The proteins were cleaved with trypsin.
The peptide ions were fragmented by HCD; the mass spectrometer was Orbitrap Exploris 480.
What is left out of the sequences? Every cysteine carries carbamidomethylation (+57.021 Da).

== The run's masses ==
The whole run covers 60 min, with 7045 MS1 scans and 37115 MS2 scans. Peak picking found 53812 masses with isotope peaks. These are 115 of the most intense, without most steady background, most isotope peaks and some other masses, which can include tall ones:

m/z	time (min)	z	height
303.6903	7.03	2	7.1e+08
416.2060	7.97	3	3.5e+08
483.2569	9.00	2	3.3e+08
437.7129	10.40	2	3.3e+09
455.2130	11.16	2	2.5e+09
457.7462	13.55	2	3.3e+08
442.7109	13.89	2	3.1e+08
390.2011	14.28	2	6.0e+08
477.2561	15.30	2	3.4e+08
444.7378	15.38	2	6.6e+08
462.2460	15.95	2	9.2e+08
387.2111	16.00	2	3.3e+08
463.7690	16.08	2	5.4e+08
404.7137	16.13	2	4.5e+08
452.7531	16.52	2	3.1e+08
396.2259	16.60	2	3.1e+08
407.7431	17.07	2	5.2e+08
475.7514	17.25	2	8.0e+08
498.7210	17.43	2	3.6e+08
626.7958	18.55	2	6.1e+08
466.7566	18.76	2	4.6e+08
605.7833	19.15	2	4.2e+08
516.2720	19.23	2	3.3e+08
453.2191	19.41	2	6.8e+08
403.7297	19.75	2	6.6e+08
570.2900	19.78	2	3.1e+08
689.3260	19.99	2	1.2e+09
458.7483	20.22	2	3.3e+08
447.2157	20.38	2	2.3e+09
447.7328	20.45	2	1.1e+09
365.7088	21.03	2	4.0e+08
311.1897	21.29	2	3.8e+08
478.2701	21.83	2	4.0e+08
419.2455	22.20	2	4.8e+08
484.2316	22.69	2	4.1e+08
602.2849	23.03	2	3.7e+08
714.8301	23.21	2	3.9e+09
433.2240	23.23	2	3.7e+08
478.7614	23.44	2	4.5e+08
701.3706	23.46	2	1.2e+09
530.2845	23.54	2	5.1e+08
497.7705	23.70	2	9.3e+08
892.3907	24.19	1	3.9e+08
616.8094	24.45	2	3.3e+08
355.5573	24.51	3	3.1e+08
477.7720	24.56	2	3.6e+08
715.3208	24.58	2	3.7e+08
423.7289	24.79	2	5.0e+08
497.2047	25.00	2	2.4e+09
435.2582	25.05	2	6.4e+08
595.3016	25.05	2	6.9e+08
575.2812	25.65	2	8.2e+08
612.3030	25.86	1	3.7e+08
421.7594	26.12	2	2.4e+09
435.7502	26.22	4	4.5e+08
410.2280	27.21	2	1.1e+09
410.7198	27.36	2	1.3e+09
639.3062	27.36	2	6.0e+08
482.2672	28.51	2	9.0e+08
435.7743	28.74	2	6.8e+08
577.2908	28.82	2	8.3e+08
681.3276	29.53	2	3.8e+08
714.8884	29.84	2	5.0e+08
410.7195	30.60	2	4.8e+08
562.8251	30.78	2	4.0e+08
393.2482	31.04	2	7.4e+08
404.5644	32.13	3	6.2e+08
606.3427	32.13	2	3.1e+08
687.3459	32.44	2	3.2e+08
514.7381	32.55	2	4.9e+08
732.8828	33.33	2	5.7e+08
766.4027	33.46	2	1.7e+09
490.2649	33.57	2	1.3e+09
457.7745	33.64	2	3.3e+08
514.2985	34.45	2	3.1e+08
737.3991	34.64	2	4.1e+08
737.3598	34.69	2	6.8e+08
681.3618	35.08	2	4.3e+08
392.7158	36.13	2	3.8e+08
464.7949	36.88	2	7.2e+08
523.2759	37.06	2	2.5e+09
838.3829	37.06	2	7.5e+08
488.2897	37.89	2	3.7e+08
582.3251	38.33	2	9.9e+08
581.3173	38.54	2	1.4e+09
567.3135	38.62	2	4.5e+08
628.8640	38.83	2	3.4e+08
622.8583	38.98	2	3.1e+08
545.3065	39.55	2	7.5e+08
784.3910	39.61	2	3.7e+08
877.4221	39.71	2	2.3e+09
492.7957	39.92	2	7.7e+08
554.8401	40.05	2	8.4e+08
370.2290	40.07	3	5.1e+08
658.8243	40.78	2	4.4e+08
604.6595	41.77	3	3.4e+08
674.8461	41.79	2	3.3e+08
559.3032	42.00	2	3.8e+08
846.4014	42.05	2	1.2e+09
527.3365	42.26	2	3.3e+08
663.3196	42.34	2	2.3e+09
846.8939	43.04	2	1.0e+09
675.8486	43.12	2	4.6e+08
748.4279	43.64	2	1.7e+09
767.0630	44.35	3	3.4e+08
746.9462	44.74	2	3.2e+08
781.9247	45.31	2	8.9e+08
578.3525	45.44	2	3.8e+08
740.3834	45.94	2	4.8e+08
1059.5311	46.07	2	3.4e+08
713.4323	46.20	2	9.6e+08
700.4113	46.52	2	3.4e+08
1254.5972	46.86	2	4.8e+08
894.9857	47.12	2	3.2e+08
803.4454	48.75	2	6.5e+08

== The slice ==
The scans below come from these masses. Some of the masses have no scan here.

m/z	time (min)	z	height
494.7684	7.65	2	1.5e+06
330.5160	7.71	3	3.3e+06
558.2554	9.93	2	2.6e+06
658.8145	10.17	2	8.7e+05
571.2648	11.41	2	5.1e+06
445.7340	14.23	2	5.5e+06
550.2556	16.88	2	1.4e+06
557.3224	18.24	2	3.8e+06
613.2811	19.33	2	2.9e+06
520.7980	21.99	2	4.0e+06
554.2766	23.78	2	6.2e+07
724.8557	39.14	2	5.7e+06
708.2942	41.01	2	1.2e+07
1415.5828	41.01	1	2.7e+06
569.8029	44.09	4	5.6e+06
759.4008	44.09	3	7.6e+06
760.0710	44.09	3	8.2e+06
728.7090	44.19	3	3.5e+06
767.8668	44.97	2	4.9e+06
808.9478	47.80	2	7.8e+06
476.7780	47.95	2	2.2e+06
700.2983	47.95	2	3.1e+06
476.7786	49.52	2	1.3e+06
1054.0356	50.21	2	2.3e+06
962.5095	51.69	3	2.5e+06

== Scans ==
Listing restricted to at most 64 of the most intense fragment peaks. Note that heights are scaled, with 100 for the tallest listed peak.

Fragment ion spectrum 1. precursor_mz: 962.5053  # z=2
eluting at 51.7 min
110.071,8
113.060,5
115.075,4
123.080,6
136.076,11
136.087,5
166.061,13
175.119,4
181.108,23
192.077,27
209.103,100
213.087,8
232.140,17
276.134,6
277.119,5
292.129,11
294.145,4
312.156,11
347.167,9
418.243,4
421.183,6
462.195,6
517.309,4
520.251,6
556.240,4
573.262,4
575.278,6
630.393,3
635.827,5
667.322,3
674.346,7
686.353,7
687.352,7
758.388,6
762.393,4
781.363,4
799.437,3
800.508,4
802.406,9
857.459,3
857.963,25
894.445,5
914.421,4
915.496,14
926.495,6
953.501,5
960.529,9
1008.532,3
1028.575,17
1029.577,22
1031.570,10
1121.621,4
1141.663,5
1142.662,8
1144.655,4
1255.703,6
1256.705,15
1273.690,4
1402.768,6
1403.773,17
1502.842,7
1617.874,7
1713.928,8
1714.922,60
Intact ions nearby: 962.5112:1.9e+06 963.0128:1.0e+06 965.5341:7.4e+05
Putative peptide: AHPDVFNILLQVLDDGR selected as M+2 (90%)
Assigned peaks:
ion	m/z
b(2)	209.103
y(15) isotope	1714.922
y(15)²⁺ isotope	857.963
a(2)	181.108
y(9) isotope	1029.577
y(2)	232.140
y(9)	1028.575
y(12) isotope	1403.773
y(11) isotope	1256.705
y(8)	915.496
int. PDV	312.156
y(7)	802.406
y(3)	347.167
int. PD	213.087
y(10) isotope	1142.662
y(15)	1713.928
Imm-H	110.071
int. PDVFNI isotope	687.352
int. PDVFNI	686.353
y(6)	674.346
y(11)	1255.703
b(5)	520.251
y(12)	1402.768
b(4)	421.183
y(4)	462.195
y(5)	575.278
y(10)	1141.663
b(8)	894.445
y(1)	175.119
b(7)	781.363
b(6)	667.322
y(15)²⁺	857.459

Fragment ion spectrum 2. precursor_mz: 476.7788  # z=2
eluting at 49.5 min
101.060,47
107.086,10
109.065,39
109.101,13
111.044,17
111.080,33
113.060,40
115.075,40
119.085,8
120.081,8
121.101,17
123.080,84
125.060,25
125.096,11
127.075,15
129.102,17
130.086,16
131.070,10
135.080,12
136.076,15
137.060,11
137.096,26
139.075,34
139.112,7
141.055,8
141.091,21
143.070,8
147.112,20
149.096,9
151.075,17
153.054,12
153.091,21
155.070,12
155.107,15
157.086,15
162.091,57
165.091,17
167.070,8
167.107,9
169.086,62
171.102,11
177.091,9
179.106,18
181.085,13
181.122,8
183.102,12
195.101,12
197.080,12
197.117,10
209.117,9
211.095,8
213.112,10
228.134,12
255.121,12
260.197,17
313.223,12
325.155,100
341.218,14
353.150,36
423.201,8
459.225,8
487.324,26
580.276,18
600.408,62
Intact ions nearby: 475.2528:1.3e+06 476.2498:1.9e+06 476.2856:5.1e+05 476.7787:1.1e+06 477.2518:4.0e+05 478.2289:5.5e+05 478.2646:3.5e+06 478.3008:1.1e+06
Putative peptide: [Delta:H(2)C(2)]-YYIGGILK (65%); alternatively [Delta:H(2)C(2)]-YYIGGLLK (20%); alternatively none of these (15%)
Assigned peaks, assuming the first:
ion	m/z
a(2)	325.155
y(6)	600.408
a(1)	162.091
b(2)	353.150
y(5)	487.324
y(1)	147.112
b(5)	580.276
y(1)-H2O	129.102
y(2)	260.197
y(1)-NH3	130.086
Imm-Y	136.076
int. IGGI	341.218
int. IGG	228.134

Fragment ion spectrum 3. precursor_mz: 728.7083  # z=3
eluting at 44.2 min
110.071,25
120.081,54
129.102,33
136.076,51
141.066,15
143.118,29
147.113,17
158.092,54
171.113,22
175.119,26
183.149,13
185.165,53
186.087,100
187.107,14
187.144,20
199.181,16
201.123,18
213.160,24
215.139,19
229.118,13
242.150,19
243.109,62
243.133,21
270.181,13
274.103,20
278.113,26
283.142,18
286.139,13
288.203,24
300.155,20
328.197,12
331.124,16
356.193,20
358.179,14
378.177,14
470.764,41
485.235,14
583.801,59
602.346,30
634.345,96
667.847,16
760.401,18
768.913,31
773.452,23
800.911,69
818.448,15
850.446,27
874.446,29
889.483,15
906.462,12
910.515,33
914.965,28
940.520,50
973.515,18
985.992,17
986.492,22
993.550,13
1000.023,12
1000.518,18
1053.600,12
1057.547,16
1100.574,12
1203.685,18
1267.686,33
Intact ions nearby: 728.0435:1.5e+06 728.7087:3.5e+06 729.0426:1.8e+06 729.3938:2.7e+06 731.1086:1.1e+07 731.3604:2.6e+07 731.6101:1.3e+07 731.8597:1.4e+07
Putative peptide: NAGLEVFGEPIM[Oxidation]HSEAVVIR (99%)
Assigned peaks:
ion	m/z
b(2)	186.087
y(11)²⁺	634.345
y(14)²⁺	800.911
b(3)	243.109
a(2)	158.092
Imm-F	120.081
int. VI-CO	185.165
y(8)	910.515
y(11)	1267.686
y(14)-CH4SO²⁺	768.913
y(11)-CH4SO²⁺	602.346
int. GL-CO	143.118
y(16)²⁺	914.965
y(15)²⁺	850.446
y(1)	175.119
Imm-H	110.071
y(2)	288.203
int. VI	213.160
y(7)	773.452
int. GL	171.113
int. LE	243.133
int. GLE	300.155
b(4)	356.193
int. AGL	242.150
int. LE-CO	215.139
y(18)²⁺ isotope	1000.518
int. EV-CO	201.123
y(11)-CH4SO	1203.685
y(9)	1057.547
y(15)-CH4SO²⁺	818.448
int. PIM[Oxidation]	358.179
b(5)	485.235
y(9)-CH4SO	993.550
int. AVV	270.181
int. EV	229.118
y(18)²⁺	1000.023
a(4)	328.197
y(16)-NH3²⁺	906.462

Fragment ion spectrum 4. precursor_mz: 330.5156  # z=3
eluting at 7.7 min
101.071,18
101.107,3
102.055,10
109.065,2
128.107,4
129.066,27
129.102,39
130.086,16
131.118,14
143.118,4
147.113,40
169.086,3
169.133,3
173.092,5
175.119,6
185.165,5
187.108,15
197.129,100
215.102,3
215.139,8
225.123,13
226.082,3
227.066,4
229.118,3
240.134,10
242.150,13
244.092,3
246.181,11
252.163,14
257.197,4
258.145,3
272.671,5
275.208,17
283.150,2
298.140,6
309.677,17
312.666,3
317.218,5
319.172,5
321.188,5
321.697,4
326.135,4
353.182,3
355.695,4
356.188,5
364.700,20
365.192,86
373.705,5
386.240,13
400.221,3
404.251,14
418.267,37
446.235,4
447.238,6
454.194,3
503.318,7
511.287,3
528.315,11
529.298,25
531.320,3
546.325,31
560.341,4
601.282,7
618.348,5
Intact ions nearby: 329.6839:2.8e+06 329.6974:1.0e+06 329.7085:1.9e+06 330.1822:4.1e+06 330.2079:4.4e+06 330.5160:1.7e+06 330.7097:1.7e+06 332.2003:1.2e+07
Putative peptide: EIQDVEKK selected as M+1 (99%)
Assigned peaks:
ion	m/z
y(6)-NH3²⁺	365.192
y(1)	147.113
y(1)-H2O	129.102
y(6)-H2O²⁺	364.700
Imm-Q	101.071
y(5)²⁺	309.677
y(2)	275.208
y(1)-NH3	130.086
y(3)	404.251
y(4)²⁺	252.163
y(3)-H2O	386.240
b(2)-H2O	225.123
a(1)	102.055
a(2)	215.139
y(4)	503.318
y(6)²⁺	373.705
y(5)	618.348
y(2)-H2O	257.197
b(3)-H2O	353.182
Imm-K	101.107

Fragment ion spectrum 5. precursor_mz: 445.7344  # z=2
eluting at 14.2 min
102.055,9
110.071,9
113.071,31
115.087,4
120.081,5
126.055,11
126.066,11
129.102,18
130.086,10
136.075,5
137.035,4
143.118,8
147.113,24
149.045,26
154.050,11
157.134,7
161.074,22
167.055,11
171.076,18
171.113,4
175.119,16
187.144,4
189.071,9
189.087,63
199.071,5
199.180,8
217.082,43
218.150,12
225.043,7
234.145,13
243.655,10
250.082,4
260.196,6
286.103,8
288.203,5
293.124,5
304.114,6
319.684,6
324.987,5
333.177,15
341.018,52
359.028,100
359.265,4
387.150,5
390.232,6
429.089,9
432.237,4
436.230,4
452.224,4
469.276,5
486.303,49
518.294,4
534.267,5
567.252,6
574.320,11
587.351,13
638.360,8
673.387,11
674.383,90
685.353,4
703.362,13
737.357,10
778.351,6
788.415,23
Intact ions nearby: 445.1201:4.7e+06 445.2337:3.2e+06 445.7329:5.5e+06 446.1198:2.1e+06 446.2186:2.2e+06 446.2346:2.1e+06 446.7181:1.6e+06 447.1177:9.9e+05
Putative peptide: SESTPTLR (98%)
Assigned peaks:
ion	m/z
y(6)	674.383
a(2)	189.087
y(4)	486.303
b(2)	217.082
y(1)	175.119
y(5)	587.351
y(4)²⁺	243.655
Imm-E	102.055
b(3)-H2O	286.103
b(3)	304.114
b(2)-H2O	199.071
b(4)-H2O	387.150
y(2)	288.203
y(4)-NH3	469.276

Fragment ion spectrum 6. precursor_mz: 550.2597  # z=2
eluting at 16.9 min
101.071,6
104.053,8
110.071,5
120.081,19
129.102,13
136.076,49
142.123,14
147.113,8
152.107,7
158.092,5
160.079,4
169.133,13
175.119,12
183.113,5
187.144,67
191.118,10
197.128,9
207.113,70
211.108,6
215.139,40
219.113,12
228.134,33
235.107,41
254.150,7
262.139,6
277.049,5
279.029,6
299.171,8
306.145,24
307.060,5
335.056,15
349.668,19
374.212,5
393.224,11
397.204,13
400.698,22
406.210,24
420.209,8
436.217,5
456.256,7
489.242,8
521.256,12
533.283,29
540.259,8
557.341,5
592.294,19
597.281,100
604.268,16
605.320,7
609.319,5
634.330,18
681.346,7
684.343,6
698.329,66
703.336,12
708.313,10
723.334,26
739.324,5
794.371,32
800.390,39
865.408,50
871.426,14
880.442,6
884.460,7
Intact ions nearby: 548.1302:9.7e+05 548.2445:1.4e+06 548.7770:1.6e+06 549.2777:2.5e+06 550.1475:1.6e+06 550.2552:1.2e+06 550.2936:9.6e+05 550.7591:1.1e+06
Putative peptide: AYAAMATSADK (99%)
Assigned peaks:
ion	m/z
a(2)	207.113
y(9)	865.408
Imm-Y	136.076
b(2)	235.107
y(8)	794.371
y(7)	723.334
b(3)	306.145
y(6)	592.294
y(1)-H2O	129.102
y(5)	521.256
y(1)	147.113
y(4)	420.209
Imm-M	104.053
y(2)	262.139
Further peaks fit a co-eluting peptide: LNAPVDEQGR/2 at m/z 549.78, with y(1) 175.119, b(2) 228.134, b(3) 299.171, y(4) 489.242, y(5) 604.268, y(6) 703.336, y(7) 800.390, y(8) 871.426

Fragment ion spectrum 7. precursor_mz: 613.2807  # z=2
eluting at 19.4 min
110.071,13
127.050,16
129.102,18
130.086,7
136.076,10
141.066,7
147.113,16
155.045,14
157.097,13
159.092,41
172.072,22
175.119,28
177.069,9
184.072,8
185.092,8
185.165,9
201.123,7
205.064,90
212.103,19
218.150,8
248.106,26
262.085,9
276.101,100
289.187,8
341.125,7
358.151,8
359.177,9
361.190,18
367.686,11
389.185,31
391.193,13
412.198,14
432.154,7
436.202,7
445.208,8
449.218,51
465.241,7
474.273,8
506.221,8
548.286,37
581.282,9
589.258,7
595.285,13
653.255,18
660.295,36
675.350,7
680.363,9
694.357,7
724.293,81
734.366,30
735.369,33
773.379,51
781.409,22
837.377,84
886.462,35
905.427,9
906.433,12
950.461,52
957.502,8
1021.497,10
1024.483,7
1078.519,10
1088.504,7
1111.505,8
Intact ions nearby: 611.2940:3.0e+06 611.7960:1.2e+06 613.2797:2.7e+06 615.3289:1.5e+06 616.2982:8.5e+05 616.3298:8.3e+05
Putative peptide: M[Oxidation]GAIIAM[Oxidation]DTDR (99%)
Assigned peaks:
ion	m/z
b(3)	276.101
b(2)	205.064
y(7)	837.377
y(6)	724.293
y(8)	950.461
y(7)-CH4SO	773.379
y(6)-CH4SO	660.295
y(8)-CH4SO	886.462
b(4)	389.185
y(1)	175.119
a(3)	248.106
b(3)-CH4SO	212.103
a(4)	361.190
y(5)	653.255
y(3)	391.193
y(9)	1021.497
y(10)	1078.519
a(2)	177.069
precursor-CH4SO²⁺	581.282
y(4)	506.221
y(9)-CH4SO	957.502
b(2)-CH4SO	141.066
y(5)-CH4SO	589.258

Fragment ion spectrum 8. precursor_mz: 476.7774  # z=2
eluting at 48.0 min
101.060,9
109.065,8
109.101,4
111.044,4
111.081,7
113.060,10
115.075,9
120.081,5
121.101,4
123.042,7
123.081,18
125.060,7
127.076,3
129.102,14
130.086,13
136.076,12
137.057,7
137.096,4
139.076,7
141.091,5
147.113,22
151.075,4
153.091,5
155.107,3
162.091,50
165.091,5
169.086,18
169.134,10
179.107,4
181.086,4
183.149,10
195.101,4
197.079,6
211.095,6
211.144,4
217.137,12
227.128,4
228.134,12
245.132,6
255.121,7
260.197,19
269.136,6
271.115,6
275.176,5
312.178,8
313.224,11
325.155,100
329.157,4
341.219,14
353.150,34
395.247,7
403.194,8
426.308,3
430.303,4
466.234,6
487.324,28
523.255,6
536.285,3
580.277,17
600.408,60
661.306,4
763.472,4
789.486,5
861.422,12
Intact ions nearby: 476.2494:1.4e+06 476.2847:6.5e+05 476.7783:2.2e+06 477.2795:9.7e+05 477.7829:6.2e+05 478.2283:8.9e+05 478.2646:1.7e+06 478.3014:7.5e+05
Putative peptide: [Delta:H(2)C(2)]-YYIGGILK (65%); alternatively [Delta:H(2)C(2)]-YYIGGLLK (20%); alternatively none of these (15%)
Assigned peaks, assuming the first:
ion	m/z
a(2)	325.155
y(6)	600.408
a(1)	162.091
b(2)	353.150
y(5)	487.324
y(1)	147.113
y(2)	260.197
b(5)	580.277
int. IGGI	341.219
y(1)-H2O	129.102
y(1)-NH3	130.086
Imm-Y	136.076
int. IGG	228.134
b(4)	523.255
b(3)	466.234
y(7)	763.472
y(4)	430.303

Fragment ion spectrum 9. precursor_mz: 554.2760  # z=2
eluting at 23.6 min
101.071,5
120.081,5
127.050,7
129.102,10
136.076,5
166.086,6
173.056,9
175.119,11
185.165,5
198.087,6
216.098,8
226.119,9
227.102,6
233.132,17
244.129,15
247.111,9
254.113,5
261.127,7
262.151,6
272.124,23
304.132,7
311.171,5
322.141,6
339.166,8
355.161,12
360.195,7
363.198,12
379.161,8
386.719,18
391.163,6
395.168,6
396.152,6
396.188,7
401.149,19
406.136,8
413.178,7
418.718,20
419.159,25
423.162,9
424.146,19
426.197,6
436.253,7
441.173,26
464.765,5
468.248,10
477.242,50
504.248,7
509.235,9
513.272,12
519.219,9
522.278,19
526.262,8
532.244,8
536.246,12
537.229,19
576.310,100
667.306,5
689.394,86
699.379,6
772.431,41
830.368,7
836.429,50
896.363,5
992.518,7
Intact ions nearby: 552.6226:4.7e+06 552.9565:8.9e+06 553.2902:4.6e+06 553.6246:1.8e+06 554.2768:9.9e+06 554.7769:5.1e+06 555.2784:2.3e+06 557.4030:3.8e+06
Putative peptide: N[Deamidated]GVM[Oxidation]IVNTSR (99%)
Assigned peaks:
ion	m/z
y(5)	576.310
y(6)	689.394
y(7)	836.429
y(4)	477.242
y(7)-CH4SO	772.431
b(4)	419.159
b(3)	272.124
y(7)²⁺	418.718
precursor-CH4SO²⁺	522.278
b(4)-H2O	401.149
y(7)-CH4SO²⁺	386.719
int. M[Oxidation]I-CO	233.132
a(3)	244.129
b(4)-CH4SO	355.161
y(3)	363.198
y(1)	175.119
y(8)²⁺	468.248
int. VM[Oxidation]	247.111
b(2)	173.056
b(5)	532.244
int. NT	216.098
int. M[Oxidation]I	261.127
a(5)	504.248
y(9)	992.518
y(8)-CH4SO²⁺	436.253
int. GVM[Oxidation]	304.132
int. VM[Oxidation]I	360.195
a(4)	391.163
int. NT-H2O	198.087
y(2)	262.151
b(3)-H2O	254.113

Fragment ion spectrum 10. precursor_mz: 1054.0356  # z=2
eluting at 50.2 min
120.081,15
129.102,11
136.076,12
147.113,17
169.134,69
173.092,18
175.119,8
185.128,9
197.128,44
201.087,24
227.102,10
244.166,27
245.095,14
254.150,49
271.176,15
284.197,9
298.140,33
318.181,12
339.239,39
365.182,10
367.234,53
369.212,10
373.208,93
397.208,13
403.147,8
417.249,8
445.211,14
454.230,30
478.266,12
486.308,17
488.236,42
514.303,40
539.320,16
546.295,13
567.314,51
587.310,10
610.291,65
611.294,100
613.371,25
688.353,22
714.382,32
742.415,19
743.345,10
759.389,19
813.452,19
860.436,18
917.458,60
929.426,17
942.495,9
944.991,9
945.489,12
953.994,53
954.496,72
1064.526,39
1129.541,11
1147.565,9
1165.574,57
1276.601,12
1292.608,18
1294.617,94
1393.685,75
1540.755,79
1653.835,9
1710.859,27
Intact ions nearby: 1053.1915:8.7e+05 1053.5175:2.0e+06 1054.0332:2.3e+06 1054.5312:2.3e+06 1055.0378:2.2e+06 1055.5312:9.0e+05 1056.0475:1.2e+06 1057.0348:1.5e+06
Putative peptide: AEPVGLFVETFGTATVDPEK (99%)
Assigned peaks:
ion	m/z
y(12)	1294.617
y(3)	373.208
y(14)	1540.755
y(13)	1393.685
y(18)²⁺ isotope	954.496
int. PV-CO	169.134
y(9)	917.458
y(11)	1165.574
int. PVGL	367.234
y(18)²⁺	953.994
b(6)	567.314
int. PVG	254.150
int. PV	197.128
y(4)	488.236
int. PVGLF	514.303
y(10)	1064.526
b(3)	298.140
b(7)	714.382
b(5)	454.230
y(16)	1710.859
int. PVGLFV	613.371
b(2)	201.087
y(6)	688.353
y(7)	759.389
b(8)	813.452
y(8)	860.436
a(2)	173.092
y(1)	147.113
a(6)	539.320
Imm-F	120.081
b(4)	397.208
int. GLF	318.181
y(12)-H2O	1276.601
y(18)-NH3²⁺	945.489
y(1)-H2O	129.102
int. EP	227.102
a(4)	369.212
y(11)-H2O	1147.565
y(18)-H2O²⁺	944.991
b(9)	942.495
y(15)	1653.835
int. VGLF	417.249

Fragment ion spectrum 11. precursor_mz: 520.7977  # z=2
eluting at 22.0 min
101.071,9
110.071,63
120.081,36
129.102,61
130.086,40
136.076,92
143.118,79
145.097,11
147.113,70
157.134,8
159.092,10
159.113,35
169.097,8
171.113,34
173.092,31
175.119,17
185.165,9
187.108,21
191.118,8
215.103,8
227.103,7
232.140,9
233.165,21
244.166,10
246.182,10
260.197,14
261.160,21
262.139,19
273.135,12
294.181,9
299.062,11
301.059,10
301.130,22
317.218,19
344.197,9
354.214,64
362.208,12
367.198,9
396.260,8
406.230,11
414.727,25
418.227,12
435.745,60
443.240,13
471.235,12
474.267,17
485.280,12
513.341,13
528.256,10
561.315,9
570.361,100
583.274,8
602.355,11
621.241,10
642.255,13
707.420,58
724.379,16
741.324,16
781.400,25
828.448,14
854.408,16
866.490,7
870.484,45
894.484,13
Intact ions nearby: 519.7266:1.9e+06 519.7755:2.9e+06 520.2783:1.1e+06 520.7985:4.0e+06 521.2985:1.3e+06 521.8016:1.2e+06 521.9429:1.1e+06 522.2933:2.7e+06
Putative peptide: no peptide assigned

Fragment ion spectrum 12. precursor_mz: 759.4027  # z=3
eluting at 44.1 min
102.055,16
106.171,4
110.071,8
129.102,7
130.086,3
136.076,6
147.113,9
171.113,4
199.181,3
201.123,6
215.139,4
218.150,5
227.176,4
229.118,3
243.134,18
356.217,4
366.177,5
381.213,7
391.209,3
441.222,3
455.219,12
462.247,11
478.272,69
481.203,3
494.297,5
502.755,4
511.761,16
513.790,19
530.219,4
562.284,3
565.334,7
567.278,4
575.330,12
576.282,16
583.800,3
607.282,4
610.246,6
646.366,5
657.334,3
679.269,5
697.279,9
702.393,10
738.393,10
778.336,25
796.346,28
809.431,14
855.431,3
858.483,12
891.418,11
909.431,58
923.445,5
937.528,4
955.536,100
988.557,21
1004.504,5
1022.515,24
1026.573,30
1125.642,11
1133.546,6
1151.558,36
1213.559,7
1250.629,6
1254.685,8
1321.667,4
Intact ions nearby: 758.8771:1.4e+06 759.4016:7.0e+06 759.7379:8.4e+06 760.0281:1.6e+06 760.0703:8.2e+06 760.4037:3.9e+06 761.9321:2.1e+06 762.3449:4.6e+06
Putative peptide: EVHDESVLLEVAPGVHAIYAK (99%)
Assigned peaks:
ion	m/z
y(9)	955.536
y(9)²⁺	478.272
b(8)	909.431
b(10)	1151.558
y(10)	1026.573
b(7)	796.346
b(7)-H2O	778.336
b(9)	1022.515
y(10)²⁺	513.790
int. LE	243.134
b(9)²⁺	511.761
a(1)	102.055
b(10)²⁺	576.282
b(8)²⁺	455.219
y(8)	858.483
int. PGVHAI	575.330
y(11)	1125.642
b(8)-H2O	891.418
int. PGVHA	462.247
y(6)	702.393
y(1)	147.113
b(6)	697.279
y(12)	1254.685
Imm-H	110.071
y(5)	565.334
y(1)-H2O	129.102
y(3)	381.213
a(2)	201.123
b(5)	610.246
b(10)-H2O	1133.546
b(11)	1250.629
Imm-Y	136.076
b(6)-H2O	679.269
y(4)	494.297
b(9)-H2O	1004.504
b(3)	366.177
y(2)	218.150
int. LLE	356.217
int. LL	227.176
b(9)-H2O²⁺	502.755
b(10)-H2O²⁺	567.278
int. LE-CO	215.139
int. VA	171.113
b(12)	1321.667
b(2)	229.118
y(1)-NH3	130.086
b(4)	481.203
int. PGVH	391.209
int. LL-CO	199.181

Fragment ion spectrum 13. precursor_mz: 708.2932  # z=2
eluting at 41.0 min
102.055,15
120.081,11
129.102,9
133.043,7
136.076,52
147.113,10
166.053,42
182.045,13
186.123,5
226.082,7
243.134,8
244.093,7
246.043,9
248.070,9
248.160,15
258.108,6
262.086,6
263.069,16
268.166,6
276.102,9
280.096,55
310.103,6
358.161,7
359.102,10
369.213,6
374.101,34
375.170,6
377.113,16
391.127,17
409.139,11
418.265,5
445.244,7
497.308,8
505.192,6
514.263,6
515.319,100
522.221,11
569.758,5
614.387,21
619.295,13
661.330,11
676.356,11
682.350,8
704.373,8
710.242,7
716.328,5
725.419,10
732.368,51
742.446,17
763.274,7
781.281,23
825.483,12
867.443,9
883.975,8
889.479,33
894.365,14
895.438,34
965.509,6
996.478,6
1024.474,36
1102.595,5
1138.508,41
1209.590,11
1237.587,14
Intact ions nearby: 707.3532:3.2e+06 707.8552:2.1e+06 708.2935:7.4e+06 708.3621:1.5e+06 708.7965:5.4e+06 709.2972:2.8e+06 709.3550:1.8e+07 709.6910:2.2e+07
Putative peptide: CSEFGEAIIENM[Oxidation] (99%)
Assigned peaks:
ion	m/z
y(2)	280.096
y(1)	166.053
b(7)	781.281
y(3)-H2O	391.127
y(2)-NH3	263.069
b(3)	377.113
Imm-E	102.055
b(8)	894.365
y(4)	522.221
Imm-F	120.081
y(3)	409.139
b(3)-H2O	359.102
b(2)	248.070
b(6)	710.242
b(7)-H2O	763.274
a(1)	133.043
int. GEA	258.108
y(4)-NH3	505.192
y(2)-H2O	262.086

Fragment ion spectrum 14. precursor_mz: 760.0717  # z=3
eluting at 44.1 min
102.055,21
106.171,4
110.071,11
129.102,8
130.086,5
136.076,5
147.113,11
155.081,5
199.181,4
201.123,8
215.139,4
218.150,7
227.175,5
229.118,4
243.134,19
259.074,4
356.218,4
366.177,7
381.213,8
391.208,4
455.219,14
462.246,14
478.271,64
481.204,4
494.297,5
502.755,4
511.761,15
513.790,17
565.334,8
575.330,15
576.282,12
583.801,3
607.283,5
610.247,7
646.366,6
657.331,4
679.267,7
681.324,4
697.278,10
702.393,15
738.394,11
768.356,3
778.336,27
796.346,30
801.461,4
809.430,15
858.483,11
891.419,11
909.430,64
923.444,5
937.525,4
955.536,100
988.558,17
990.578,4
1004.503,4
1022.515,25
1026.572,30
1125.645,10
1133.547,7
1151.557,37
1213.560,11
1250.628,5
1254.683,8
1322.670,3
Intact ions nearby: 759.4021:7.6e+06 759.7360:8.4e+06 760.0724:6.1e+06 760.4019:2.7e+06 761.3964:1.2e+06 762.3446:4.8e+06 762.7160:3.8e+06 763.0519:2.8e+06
Putative peptide: EVHDESVLLEVAPGVHAIYAK selected as M+2 (99%)
Assigned peaks:
ion	m/z
y(9)	955.536
b(8)	909.430
y(9)²⁺	478.271
b(10)	1151.557
b(7)	796.346
y(10)	1026.572
b(7)-H2O	778.336
b(9)	1022.515
a(1)	102.055
int. LE	243.134
y(10)²⁺	513.790
b(9)²⁺	511.761
y(6)	702.393
int. PGVHAI	575.330
b(8)²⁺	455.219
int. PGVHA	462.246
b(10)²⁺	576.282
b(8)-H2O	891.419
y(1)	147.113
Imm-H	110.071
y(8)	858.483
y(11)	1125.645
b(6)	697.278
a(2)	201.123
y(12)	1254.683
y(1)-H2O	129.102
y(5)	565.334
y(3)	381.213
b(5)	610.247
b(3)	366.177
y(2)	218.150
b(10)-H2O	1133.547
b(6)-H2O	679.267
y(1)-NH3	130.086
int. PG	155.081
Imm-Y	136.076
int. LL	227.175
b(11)	1250.628
y(4)	494.297
b(2)	229.118
int. LLE	356.218
b(9)-H2O²⁺	502.755
b(9)-H2O	1004.503
y(7)	801.461
int. LE-CO	215.139
int. PGVH	391.208
int. LL-CO	199.181
b(4)	481.204
a(7)	768.356

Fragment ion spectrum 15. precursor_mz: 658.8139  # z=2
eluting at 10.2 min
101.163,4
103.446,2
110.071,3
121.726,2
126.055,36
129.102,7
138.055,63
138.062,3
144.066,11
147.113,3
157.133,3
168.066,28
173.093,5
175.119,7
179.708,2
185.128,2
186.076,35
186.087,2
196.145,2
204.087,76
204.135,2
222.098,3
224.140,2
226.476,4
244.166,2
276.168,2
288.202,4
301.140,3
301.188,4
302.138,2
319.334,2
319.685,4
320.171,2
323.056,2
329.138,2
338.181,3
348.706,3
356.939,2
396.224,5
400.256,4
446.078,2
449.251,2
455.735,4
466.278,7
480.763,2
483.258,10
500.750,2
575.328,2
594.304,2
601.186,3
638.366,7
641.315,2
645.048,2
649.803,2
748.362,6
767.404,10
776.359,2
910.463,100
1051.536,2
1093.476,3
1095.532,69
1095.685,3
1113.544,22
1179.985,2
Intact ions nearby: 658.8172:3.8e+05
Putative peptide: no peptide assigned

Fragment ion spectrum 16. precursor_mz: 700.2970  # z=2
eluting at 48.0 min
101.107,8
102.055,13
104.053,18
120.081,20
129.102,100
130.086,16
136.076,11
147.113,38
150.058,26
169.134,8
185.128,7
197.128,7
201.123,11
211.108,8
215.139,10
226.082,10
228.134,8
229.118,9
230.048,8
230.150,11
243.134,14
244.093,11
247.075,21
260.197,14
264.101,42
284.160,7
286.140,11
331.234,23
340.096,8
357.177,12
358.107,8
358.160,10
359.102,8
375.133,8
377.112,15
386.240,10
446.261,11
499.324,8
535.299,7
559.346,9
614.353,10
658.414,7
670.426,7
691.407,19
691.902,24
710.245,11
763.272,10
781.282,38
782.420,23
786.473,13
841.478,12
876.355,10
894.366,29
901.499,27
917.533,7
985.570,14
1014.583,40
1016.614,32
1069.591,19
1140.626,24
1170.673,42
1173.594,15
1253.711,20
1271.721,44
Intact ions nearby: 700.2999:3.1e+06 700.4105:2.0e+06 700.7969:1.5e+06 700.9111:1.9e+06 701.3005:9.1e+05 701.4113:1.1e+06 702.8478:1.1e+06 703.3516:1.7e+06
Relative to scan 13, the neutral mass is about 15.99 Da lighter. Shared peaks include scan 13's b(3), b(6), b(7) and b(8). Moved by the same mass: scan 13's y(1) to 150.058, y(2) to 264.101.
Putative peptide: CSEFGEAIIENM (99%)
Assigned peaks:
ion	m/z
y(2)	264.101
b(7)	781.282
b(8)	894.366
y(1)	150.058
y(2)-NH3	247.075
Imm-F	120.081
Imm-M	104.053
b(3)	377.112
Imm-E	102.055
int. IEN	357.177
b(6)	710.245
b(7)-H2O	763.272
b(8)-H2O	876.355
y(3)-H2O	375.133
b(3)-H2O	359.102
Further peaks fit a co-eluting peptide: KTGVLDQVLDALK/2 at m/z 700.41, with y(1) 147.113, b(2) 230.150, y(2) 260.197, y(3) 331.234, b(4) 386.240, y(4) 446.261, b(5) 499.324, y(5) 559.346, b(6) 614.353, y(6) 658.414, y(7) 786.473, b(8) 841.478, y(8) 901.499, y(9) 1014.583, b(10) 1069.591, b(11) 1140.626, y(11) 1170.673, b(12) 1253.711, y(12) 1271.721

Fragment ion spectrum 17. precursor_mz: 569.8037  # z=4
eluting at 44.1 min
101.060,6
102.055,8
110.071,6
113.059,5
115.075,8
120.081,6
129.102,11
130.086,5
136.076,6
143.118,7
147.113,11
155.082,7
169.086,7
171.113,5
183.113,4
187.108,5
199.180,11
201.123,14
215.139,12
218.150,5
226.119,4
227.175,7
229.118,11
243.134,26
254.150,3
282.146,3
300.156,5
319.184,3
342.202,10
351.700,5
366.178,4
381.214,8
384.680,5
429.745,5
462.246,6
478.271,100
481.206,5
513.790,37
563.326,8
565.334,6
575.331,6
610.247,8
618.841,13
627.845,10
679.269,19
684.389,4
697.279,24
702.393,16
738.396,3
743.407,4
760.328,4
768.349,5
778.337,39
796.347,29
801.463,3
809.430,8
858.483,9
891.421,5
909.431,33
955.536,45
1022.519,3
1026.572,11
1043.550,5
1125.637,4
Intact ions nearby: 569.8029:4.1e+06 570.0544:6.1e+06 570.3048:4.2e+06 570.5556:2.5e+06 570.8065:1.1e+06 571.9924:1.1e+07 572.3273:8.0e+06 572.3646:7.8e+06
Same neutral mass as scan 12, in a different charge state and at about the same time. Recurring here: scan 12's y(5), y(6), y(8), y(9), y(9)²⁺, y(10), y(10)²⁺ and y(11).
Putative peptide: EVHDESVLLEVAPGVHAIYAK (99%)
Assigned peaks:
ion	m/z
y(9)²⁺	478.271
y(9)	955.536
b(7)-H2O	778.337
y(10)²⁺	513.790
b(8)	909.431
b(7)	796.347
int. LE	243.134
b(6)	697.279
b(6)-H2O	679.269
y(6)	702.393
a(2)	201.123
y(12)-H2O²⁺	618.841
int. LE-CO	215.139
y(1)	147.113
y(10)	1026.572
y(1)-H2O	129.102
int. LL-CO	199.180
b(2)	229.118
y(12)²⁺	627.845
int. LEV	342.202
y(8)	858.483
a(1)	102.055
y(11)²⁺	563.326
b(5)	610.247
y(3)	381.214
int. PG	155.082
int. VA-CO	143.118
int. LL	227.175
int. PGVHA	462.246
int. PGVHAI	575.331
Imm-H	110.071
y(5)	565.334
Imm-Y	136.076
y(8)²⁺	429.745
a(7)	768.349
y(1)-NH3	130.086
int. VA	171.113
b(4)	481.206
int. SV	187.108
y(2)	218.150
y(6)²⁺	351.700
int. EVA	300.156
b(8)-H2O	891.421
y(11)	1125.637
b(3)	366.178
int. APG	226.119
y(13)²⁺	684.389
b(9)	1022.519
y(7)	801.463
int. EVA-H2O	282.146
y(9)³⁺	319.184
int. PGV	254.150

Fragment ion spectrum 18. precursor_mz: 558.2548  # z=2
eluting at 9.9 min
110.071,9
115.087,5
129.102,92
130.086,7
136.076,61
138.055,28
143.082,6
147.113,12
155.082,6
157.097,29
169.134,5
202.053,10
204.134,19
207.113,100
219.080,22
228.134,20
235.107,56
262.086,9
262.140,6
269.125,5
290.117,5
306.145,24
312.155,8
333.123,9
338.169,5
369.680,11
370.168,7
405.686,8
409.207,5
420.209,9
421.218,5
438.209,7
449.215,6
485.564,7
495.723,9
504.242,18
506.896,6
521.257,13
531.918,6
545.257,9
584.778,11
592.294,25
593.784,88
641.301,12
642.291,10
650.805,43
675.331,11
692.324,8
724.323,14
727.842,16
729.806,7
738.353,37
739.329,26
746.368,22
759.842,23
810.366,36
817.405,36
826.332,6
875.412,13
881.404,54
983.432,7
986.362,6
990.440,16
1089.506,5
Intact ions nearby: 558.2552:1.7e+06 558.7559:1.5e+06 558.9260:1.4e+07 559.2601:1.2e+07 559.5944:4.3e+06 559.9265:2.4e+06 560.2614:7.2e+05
Compared with scan 6, this peptide measures about 15.99 Da heavier. Recurring here: scan 6's b(2), b(3), y(1), y(2), y(4), y(5) and y(6). Moved by the same mass: that scan's y(7) to 739.329, y(8) to 810.366, y(9) to 881.404.
Putative peptide: AYAAM[Oxidation]ATSADK (99%)
Assigned peaks:
ion	m/z
a(2)	207.113
y(1)-H2O	129.102
Imm-Y	136.076
b(2)	235.107
y(9)	881.404
y(9)-CH4SO	817.405
y(8)	810.366
y(7)	739.329
y(6)	592.294
b(3)	306.145
y(8)-CH4SO	746.368
y(5)	521.257
y(1)	147.113
y(7)-CH4SO	675.331
y(4)	420.209
y(8)²⁺	405.686
y(7)²⁺	370.168
y(1)-NH3	130.086
y(2)	262.140
int. AAM[Oxidation]	290.117
y(7)-CH4SO²⁺	338.169
Further peaks fit a co-eluting peptide: GVAM[Oxidation]NPVDHPHGGGEGK/3 at m/z 558.93, with b(2) 157.097, y(2) 204.134, b(3) 228.134, y(6) 504.242, y(7) 641.301, y(8) 738.353, y(9) 875.412, y(10) 990.440, y(11) 1089.506

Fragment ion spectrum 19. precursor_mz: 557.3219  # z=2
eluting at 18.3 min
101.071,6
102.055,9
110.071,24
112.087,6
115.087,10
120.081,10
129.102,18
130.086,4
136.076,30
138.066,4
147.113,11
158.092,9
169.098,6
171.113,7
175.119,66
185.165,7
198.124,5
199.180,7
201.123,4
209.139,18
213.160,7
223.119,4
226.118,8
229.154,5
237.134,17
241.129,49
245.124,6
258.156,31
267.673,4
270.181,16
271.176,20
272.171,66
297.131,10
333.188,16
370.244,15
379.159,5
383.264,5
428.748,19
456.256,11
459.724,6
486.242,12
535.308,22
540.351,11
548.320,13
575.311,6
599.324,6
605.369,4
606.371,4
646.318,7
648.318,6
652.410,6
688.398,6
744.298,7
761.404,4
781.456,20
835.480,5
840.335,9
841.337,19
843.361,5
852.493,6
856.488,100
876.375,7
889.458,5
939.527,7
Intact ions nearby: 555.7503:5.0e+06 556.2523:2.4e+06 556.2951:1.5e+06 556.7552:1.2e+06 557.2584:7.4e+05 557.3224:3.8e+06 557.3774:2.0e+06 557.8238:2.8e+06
Putative peptide: TRPALIEASR (99%)
Assigned peaks:
ion	m/z
y(8)	856.488
y(1)	175.119
b(2)-NH3	241.129
b(2)	258.156
b(7)	781.456
y(8)²⁺	428.748
y(3)	333.188
precursor-H2O²⁺	548.320
y(1)-NH3	158.092
Imm-E	102.055
b(9)	939.527
Imm-R-NH3	112.087
y(2)-NH3	245.124
y(5)	575.311
int. PA	169.098
b(8)	852.493
y(6)	688.398
b(6)	652.410

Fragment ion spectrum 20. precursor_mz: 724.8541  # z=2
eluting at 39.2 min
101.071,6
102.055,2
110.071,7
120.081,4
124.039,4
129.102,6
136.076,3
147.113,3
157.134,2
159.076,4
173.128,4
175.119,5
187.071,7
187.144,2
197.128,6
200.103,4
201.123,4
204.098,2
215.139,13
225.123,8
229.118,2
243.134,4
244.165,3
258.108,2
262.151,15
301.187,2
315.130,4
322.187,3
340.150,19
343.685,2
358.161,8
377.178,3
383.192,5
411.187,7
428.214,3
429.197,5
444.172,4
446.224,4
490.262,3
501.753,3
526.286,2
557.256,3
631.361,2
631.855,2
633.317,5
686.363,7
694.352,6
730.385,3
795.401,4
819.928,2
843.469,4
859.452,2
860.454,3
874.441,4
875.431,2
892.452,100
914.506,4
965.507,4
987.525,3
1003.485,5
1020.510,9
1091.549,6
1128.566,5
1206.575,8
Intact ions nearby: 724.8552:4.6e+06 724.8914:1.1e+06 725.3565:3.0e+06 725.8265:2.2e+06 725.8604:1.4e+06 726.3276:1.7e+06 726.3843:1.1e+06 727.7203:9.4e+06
Putative peptide: ELDAQPTGFLDSR (99%)
Assigned peaks:
ion	m/z
y(8)	892.452
b(3)-H2O	340.150
y(2)	262.151
a(2)	215.139
y(9)	1020.510
y(11)	1206.575
b(2)-H2O	225.123
b(3)	358.161
b(4)-H2O	411.187
int. DA	187.071
y(10)	1091.549
y(6)	694.352
Imm-Q	101.071
b(4)	429.197
y(9)-NH3	1003.485
y(1)	175.119
y(7)	795.401
b(2)	243.134
y(8)-H2O	874.441
Imm-F	120.081
int. LD-CO	201.123
int. AQ	200.103
int. DAQ	315.130
int. TG	159.076
y(4)	490.262
int. LDAQ	428.214
b(5)	557.256
y(9)-H2O²⁺	501.753
y(3)	377.178
a(1)	102.055
y(8)-NH3	875.431
int. LD	229.118

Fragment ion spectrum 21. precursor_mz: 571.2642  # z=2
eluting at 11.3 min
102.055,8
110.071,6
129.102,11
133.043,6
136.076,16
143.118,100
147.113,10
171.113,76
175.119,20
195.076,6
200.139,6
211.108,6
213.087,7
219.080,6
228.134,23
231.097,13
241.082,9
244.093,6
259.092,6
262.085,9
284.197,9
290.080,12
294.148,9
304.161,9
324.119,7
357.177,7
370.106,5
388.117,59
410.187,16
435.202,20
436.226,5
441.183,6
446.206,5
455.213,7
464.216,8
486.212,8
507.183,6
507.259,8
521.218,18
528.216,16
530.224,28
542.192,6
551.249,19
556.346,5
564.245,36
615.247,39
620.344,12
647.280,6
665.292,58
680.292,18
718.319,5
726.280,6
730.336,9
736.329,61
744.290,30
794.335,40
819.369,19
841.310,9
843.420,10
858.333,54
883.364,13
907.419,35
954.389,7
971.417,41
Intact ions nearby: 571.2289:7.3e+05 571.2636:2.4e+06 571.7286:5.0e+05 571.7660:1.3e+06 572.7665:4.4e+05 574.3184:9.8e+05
Putative peptide: AVLNESSM[Oxidation]M[Oxidation]K (99%)
Assigned peaks:
ion	m/z
a(2)	143.118
b(2)	171.113
y(7)	858.333
y(8)	971.417
y(7)-CH4SO	794.335
y(5)	615.247
y(8)-CH4SO	907.419
y(6)	744.290
y(5)-CH4SO	551.249
y(6)-CH4SO	680.292
y(4)	528.216
y(1)-H2O	129.102
y(1)	147.113
y(7)-NH3	841.310
y(2)	294.148
b(3)	284.197
Imm-E	102.055
y(8)²⁺	486.212
y(4)-CH4SO	464.216
int. LNE	357.177
y(8)-NH3	954.389
y(6)-H2O	726.280
y(3)	441.183

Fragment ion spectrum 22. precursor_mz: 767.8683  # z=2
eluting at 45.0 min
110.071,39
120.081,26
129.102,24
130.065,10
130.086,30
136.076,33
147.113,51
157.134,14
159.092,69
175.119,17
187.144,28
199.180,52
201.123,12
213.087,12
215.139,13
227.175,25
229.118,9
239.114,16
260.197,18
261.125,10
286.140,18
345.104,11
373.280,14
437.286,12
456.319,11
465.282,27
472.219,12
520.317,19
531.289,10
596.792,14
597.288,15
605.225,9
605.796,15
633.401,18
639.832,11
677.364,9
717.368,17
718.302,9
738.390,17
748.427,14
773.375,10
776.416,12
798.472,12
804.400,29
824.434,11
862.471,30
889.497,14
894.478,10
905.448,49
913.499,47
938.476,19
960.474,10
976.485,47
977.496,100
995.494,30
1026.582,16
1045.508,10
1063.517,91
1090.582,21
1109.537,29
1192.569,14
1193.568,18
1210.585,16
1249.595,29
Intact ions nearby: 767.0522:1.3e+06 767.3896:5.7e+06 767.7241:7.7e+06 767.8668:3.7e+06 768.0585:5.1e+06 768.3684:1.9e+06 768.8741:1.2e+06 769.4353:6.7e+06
Putative peptide: ADVWSATSWNELR (99%)
Assigned peaks:
ion	m/z
y(9)	1063.517
Imm-W	159.092
y(7)	905.448
y(8)	976.485
y(6)	804.400
y(10)	1249.595
b(3)	286.140
y(5)	717.368
y(1)	175.119
b(4)	472.219
y(9)-H2O	1045.508
y(4)	531.289

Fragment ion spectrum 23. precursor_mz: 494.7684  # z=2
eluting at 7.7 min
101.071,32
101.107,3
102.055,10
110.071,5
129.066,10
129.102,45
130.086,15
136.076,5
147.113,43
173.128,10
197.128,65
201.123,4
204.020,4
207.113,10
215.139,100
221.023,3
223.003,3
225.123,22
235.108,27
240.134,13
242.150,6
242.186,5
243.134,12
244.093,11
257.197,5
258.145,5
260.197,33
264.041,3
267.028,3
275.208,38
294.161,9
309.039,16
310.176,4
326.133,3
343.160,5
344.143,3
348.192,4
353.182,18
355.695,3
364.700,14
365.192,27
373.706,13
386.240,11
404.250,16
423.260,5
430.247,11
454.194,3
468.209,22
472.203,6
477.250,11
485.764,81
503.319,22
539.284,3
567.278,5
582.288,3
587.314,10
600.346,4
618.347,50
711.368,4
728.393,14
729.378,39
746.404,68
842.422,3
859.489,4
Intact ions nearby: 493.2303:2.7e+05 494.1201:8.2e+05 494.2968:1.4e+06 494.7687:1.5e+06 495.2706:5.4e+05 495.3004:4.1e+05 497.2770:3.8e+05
Putative peptide: EIQDVEKK (99%)
Assigned peaks:
ion	m/z
a(2)	215.139
precursor-H2O²⁺	485.764
y(6)	746.404
y(5)	618.347
y(1)-H2O	129.102
y(1)	147.113
y(6)-NH3	729.378
y(2)	275.208
Imm-Q	101.071
y(6)-NH3²⁺	365.192
y(4)	503.319
b(4)-H2O	468.209
b(2)-H2O	225.123
b(3)-H2O	353.182
y(3)	404.250
y(1)-NH3	130.086
y(6)-H2O²⁺	364.700
y(6)-H2O	728.393
y(6)²⁺	373.706
int. EK-H2O	240.134
b(2)	243.134
int. QD	244.093
y(7)²⁺	430.247
y(3)-H2O	386.240
a(1)	102.055
int. IQ	242.150
int. QDVE	472.203
y(2)-H2O	257.197
b(5)-H2O	567.278
int. EK	258.145
int. QDV	343.160
y(7)	859.489
b(7)	842.422
int. DVE-H2O	326.133
int. DVE	344.143
Imm-K	101.107

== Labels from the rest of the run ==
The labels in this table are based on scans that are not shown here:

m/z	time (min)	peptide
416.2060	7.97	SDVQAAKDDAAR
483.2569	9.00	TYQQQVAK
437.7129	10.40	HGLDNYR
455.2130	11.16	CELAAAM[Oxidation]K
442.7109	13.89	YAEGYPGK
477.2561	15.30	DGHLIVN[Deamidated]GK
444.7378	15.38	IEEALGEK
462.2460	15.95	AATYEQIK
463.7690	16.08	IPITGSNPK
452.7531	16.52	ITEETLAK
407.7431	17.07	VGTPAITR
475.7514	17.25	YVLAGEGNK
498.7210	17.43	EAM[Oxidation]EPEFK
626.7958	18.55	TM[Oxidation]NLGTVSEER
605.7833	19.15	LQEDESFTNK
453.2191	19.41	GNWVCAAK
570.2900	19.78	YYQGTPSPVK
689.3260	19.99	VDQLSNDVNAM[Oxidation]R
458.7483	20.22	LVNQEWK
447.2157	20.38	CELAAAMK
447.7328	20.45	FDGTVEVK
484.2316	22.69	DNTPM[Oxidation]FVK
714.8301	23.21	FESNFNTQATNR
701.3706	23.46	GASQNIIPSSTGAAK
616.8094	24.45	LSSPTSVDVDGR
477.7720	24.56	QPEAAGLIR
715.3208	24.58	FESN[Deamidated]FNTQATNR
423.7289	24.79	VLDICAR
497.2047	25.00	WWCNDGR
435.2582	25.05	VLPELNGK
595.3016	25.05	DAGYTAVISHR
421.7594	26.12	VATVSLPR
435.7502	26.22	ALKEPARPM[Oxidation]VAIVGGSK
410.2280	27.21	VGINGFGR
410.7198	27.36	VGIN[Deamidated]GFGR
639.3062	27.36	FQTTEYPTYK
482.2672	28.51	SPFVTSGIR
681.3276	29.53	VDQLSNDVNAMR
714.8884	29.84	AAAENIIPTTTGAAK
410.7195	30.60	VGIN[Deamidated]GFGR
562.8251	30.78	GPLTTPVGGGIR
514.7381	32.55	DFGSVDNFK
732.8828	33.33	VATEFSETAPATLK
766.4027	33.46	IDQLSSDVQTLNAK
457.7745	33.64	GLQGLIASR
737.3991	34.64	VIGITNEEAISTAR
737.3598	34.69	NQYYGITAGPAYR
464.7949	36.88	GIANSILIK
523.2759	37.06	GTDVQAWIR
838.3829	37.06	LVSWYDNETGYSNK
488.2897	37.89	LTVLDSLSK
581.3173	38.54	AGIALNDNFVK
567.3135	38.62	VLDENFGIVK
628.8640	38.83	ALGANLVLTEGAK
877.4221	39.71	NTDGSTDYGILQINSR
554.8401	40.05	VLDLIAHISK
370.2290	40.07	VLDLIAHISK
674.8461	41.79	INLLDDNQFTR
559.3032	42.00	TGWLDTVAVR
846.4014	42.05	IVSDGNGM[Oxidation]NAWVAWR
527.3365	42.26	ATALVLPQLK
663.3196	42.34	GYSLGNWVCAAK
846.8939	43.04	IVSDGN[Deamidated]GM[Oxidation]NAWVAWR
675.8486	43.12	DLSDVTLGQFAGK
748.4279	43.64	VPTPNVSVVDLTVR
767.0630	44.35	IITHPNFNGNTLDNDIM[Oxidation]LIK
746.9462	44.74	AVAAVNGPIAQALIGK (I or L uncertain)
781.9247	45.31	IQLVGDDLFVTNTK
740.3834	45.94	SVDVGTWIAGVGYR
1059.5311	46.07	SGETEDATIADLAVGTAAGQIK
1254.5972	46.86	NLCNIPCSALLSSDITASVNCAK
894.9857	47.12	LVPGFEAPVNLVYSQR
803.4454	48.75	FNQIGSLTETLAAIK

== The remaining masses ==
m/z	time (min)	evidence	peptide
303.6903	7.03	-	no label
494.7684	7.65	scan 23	EIQDVEKK
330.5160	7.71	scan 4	EIQDVEKK selected as M+1
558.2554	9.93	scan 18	AYAAM[Oxidation]ATSADK
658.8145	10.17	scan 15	no label
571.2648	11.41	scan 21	AVLNESSM[Oxidation]M[Oxidation]K
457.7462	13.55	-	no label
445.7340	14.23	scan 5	SESTPTLR
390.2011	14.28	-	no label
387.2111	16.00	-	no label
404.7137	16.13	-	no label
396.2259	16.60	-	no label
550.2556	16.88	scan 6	AYAAMATSADK
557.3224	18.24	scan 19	TRPALIEASR
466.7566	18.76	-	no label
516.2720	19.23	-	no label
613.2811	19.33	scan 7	M[Oxidation]GAIIAM[Oxidation]DTDR
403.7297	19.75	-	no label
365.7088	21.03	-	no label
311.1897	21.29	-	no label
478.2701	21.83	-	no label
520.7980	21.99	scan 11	no label
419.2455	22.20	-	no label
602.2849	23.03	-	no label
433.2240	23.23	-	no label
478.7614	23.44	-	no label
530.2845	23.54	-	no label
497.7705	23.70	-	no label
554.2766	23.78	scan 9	N[Deamidated]GVM[Oxidation]IVNTSR
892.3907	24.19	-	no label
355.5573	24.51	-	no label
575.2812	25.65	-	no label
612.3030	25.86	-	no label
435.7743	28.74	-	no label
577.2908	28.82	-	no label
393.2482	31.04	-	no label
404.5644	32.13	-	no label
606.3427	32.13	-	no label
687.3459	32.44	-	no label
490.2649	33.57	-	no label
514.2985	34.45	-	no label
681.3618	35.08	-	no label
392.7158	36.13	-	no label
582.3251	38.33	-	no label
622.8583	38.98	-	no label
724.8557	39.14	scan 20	ELDAQPTGFLDSR
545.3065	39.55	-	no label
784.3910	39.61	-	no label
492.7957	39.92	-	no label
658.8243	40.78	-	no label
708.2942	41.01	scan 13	CSEFGEAIIENM[Oxidation]
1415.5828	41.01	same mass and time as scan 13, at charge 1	CSEFGEAIIENM[Oxidation]
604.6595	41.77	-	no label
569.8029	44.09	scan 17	EVHDESVLLEVAPGVHAIYAK
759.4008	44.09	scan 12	EVHDESVLLEVAPGVHAIYAK
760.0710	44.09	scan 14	EVHDESVLLEVAPGVHAIYAK selected as M+2
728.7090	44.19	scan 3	NAGLEVFGEPIM[Oxidation]HSEAVVIR
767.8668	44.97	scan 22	ADVWSATSWNELR
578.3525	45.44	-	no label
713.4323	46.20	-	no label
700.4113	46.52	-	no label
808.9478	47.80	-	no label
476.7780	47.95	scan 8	[Delta:H(2)C(2)]-YYIGGILK (I or L uncertain)
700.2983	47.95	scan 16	CSEFGEAIIENM
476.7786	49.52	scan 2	[Delta:H(2)C(2)]-YYIGGILK (I or L uncertain)
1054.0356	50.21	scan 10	AEPVGLFVETFGTATVDPEK
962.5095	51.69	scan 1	AHPDVFNILLQVLDDGR selected as M+2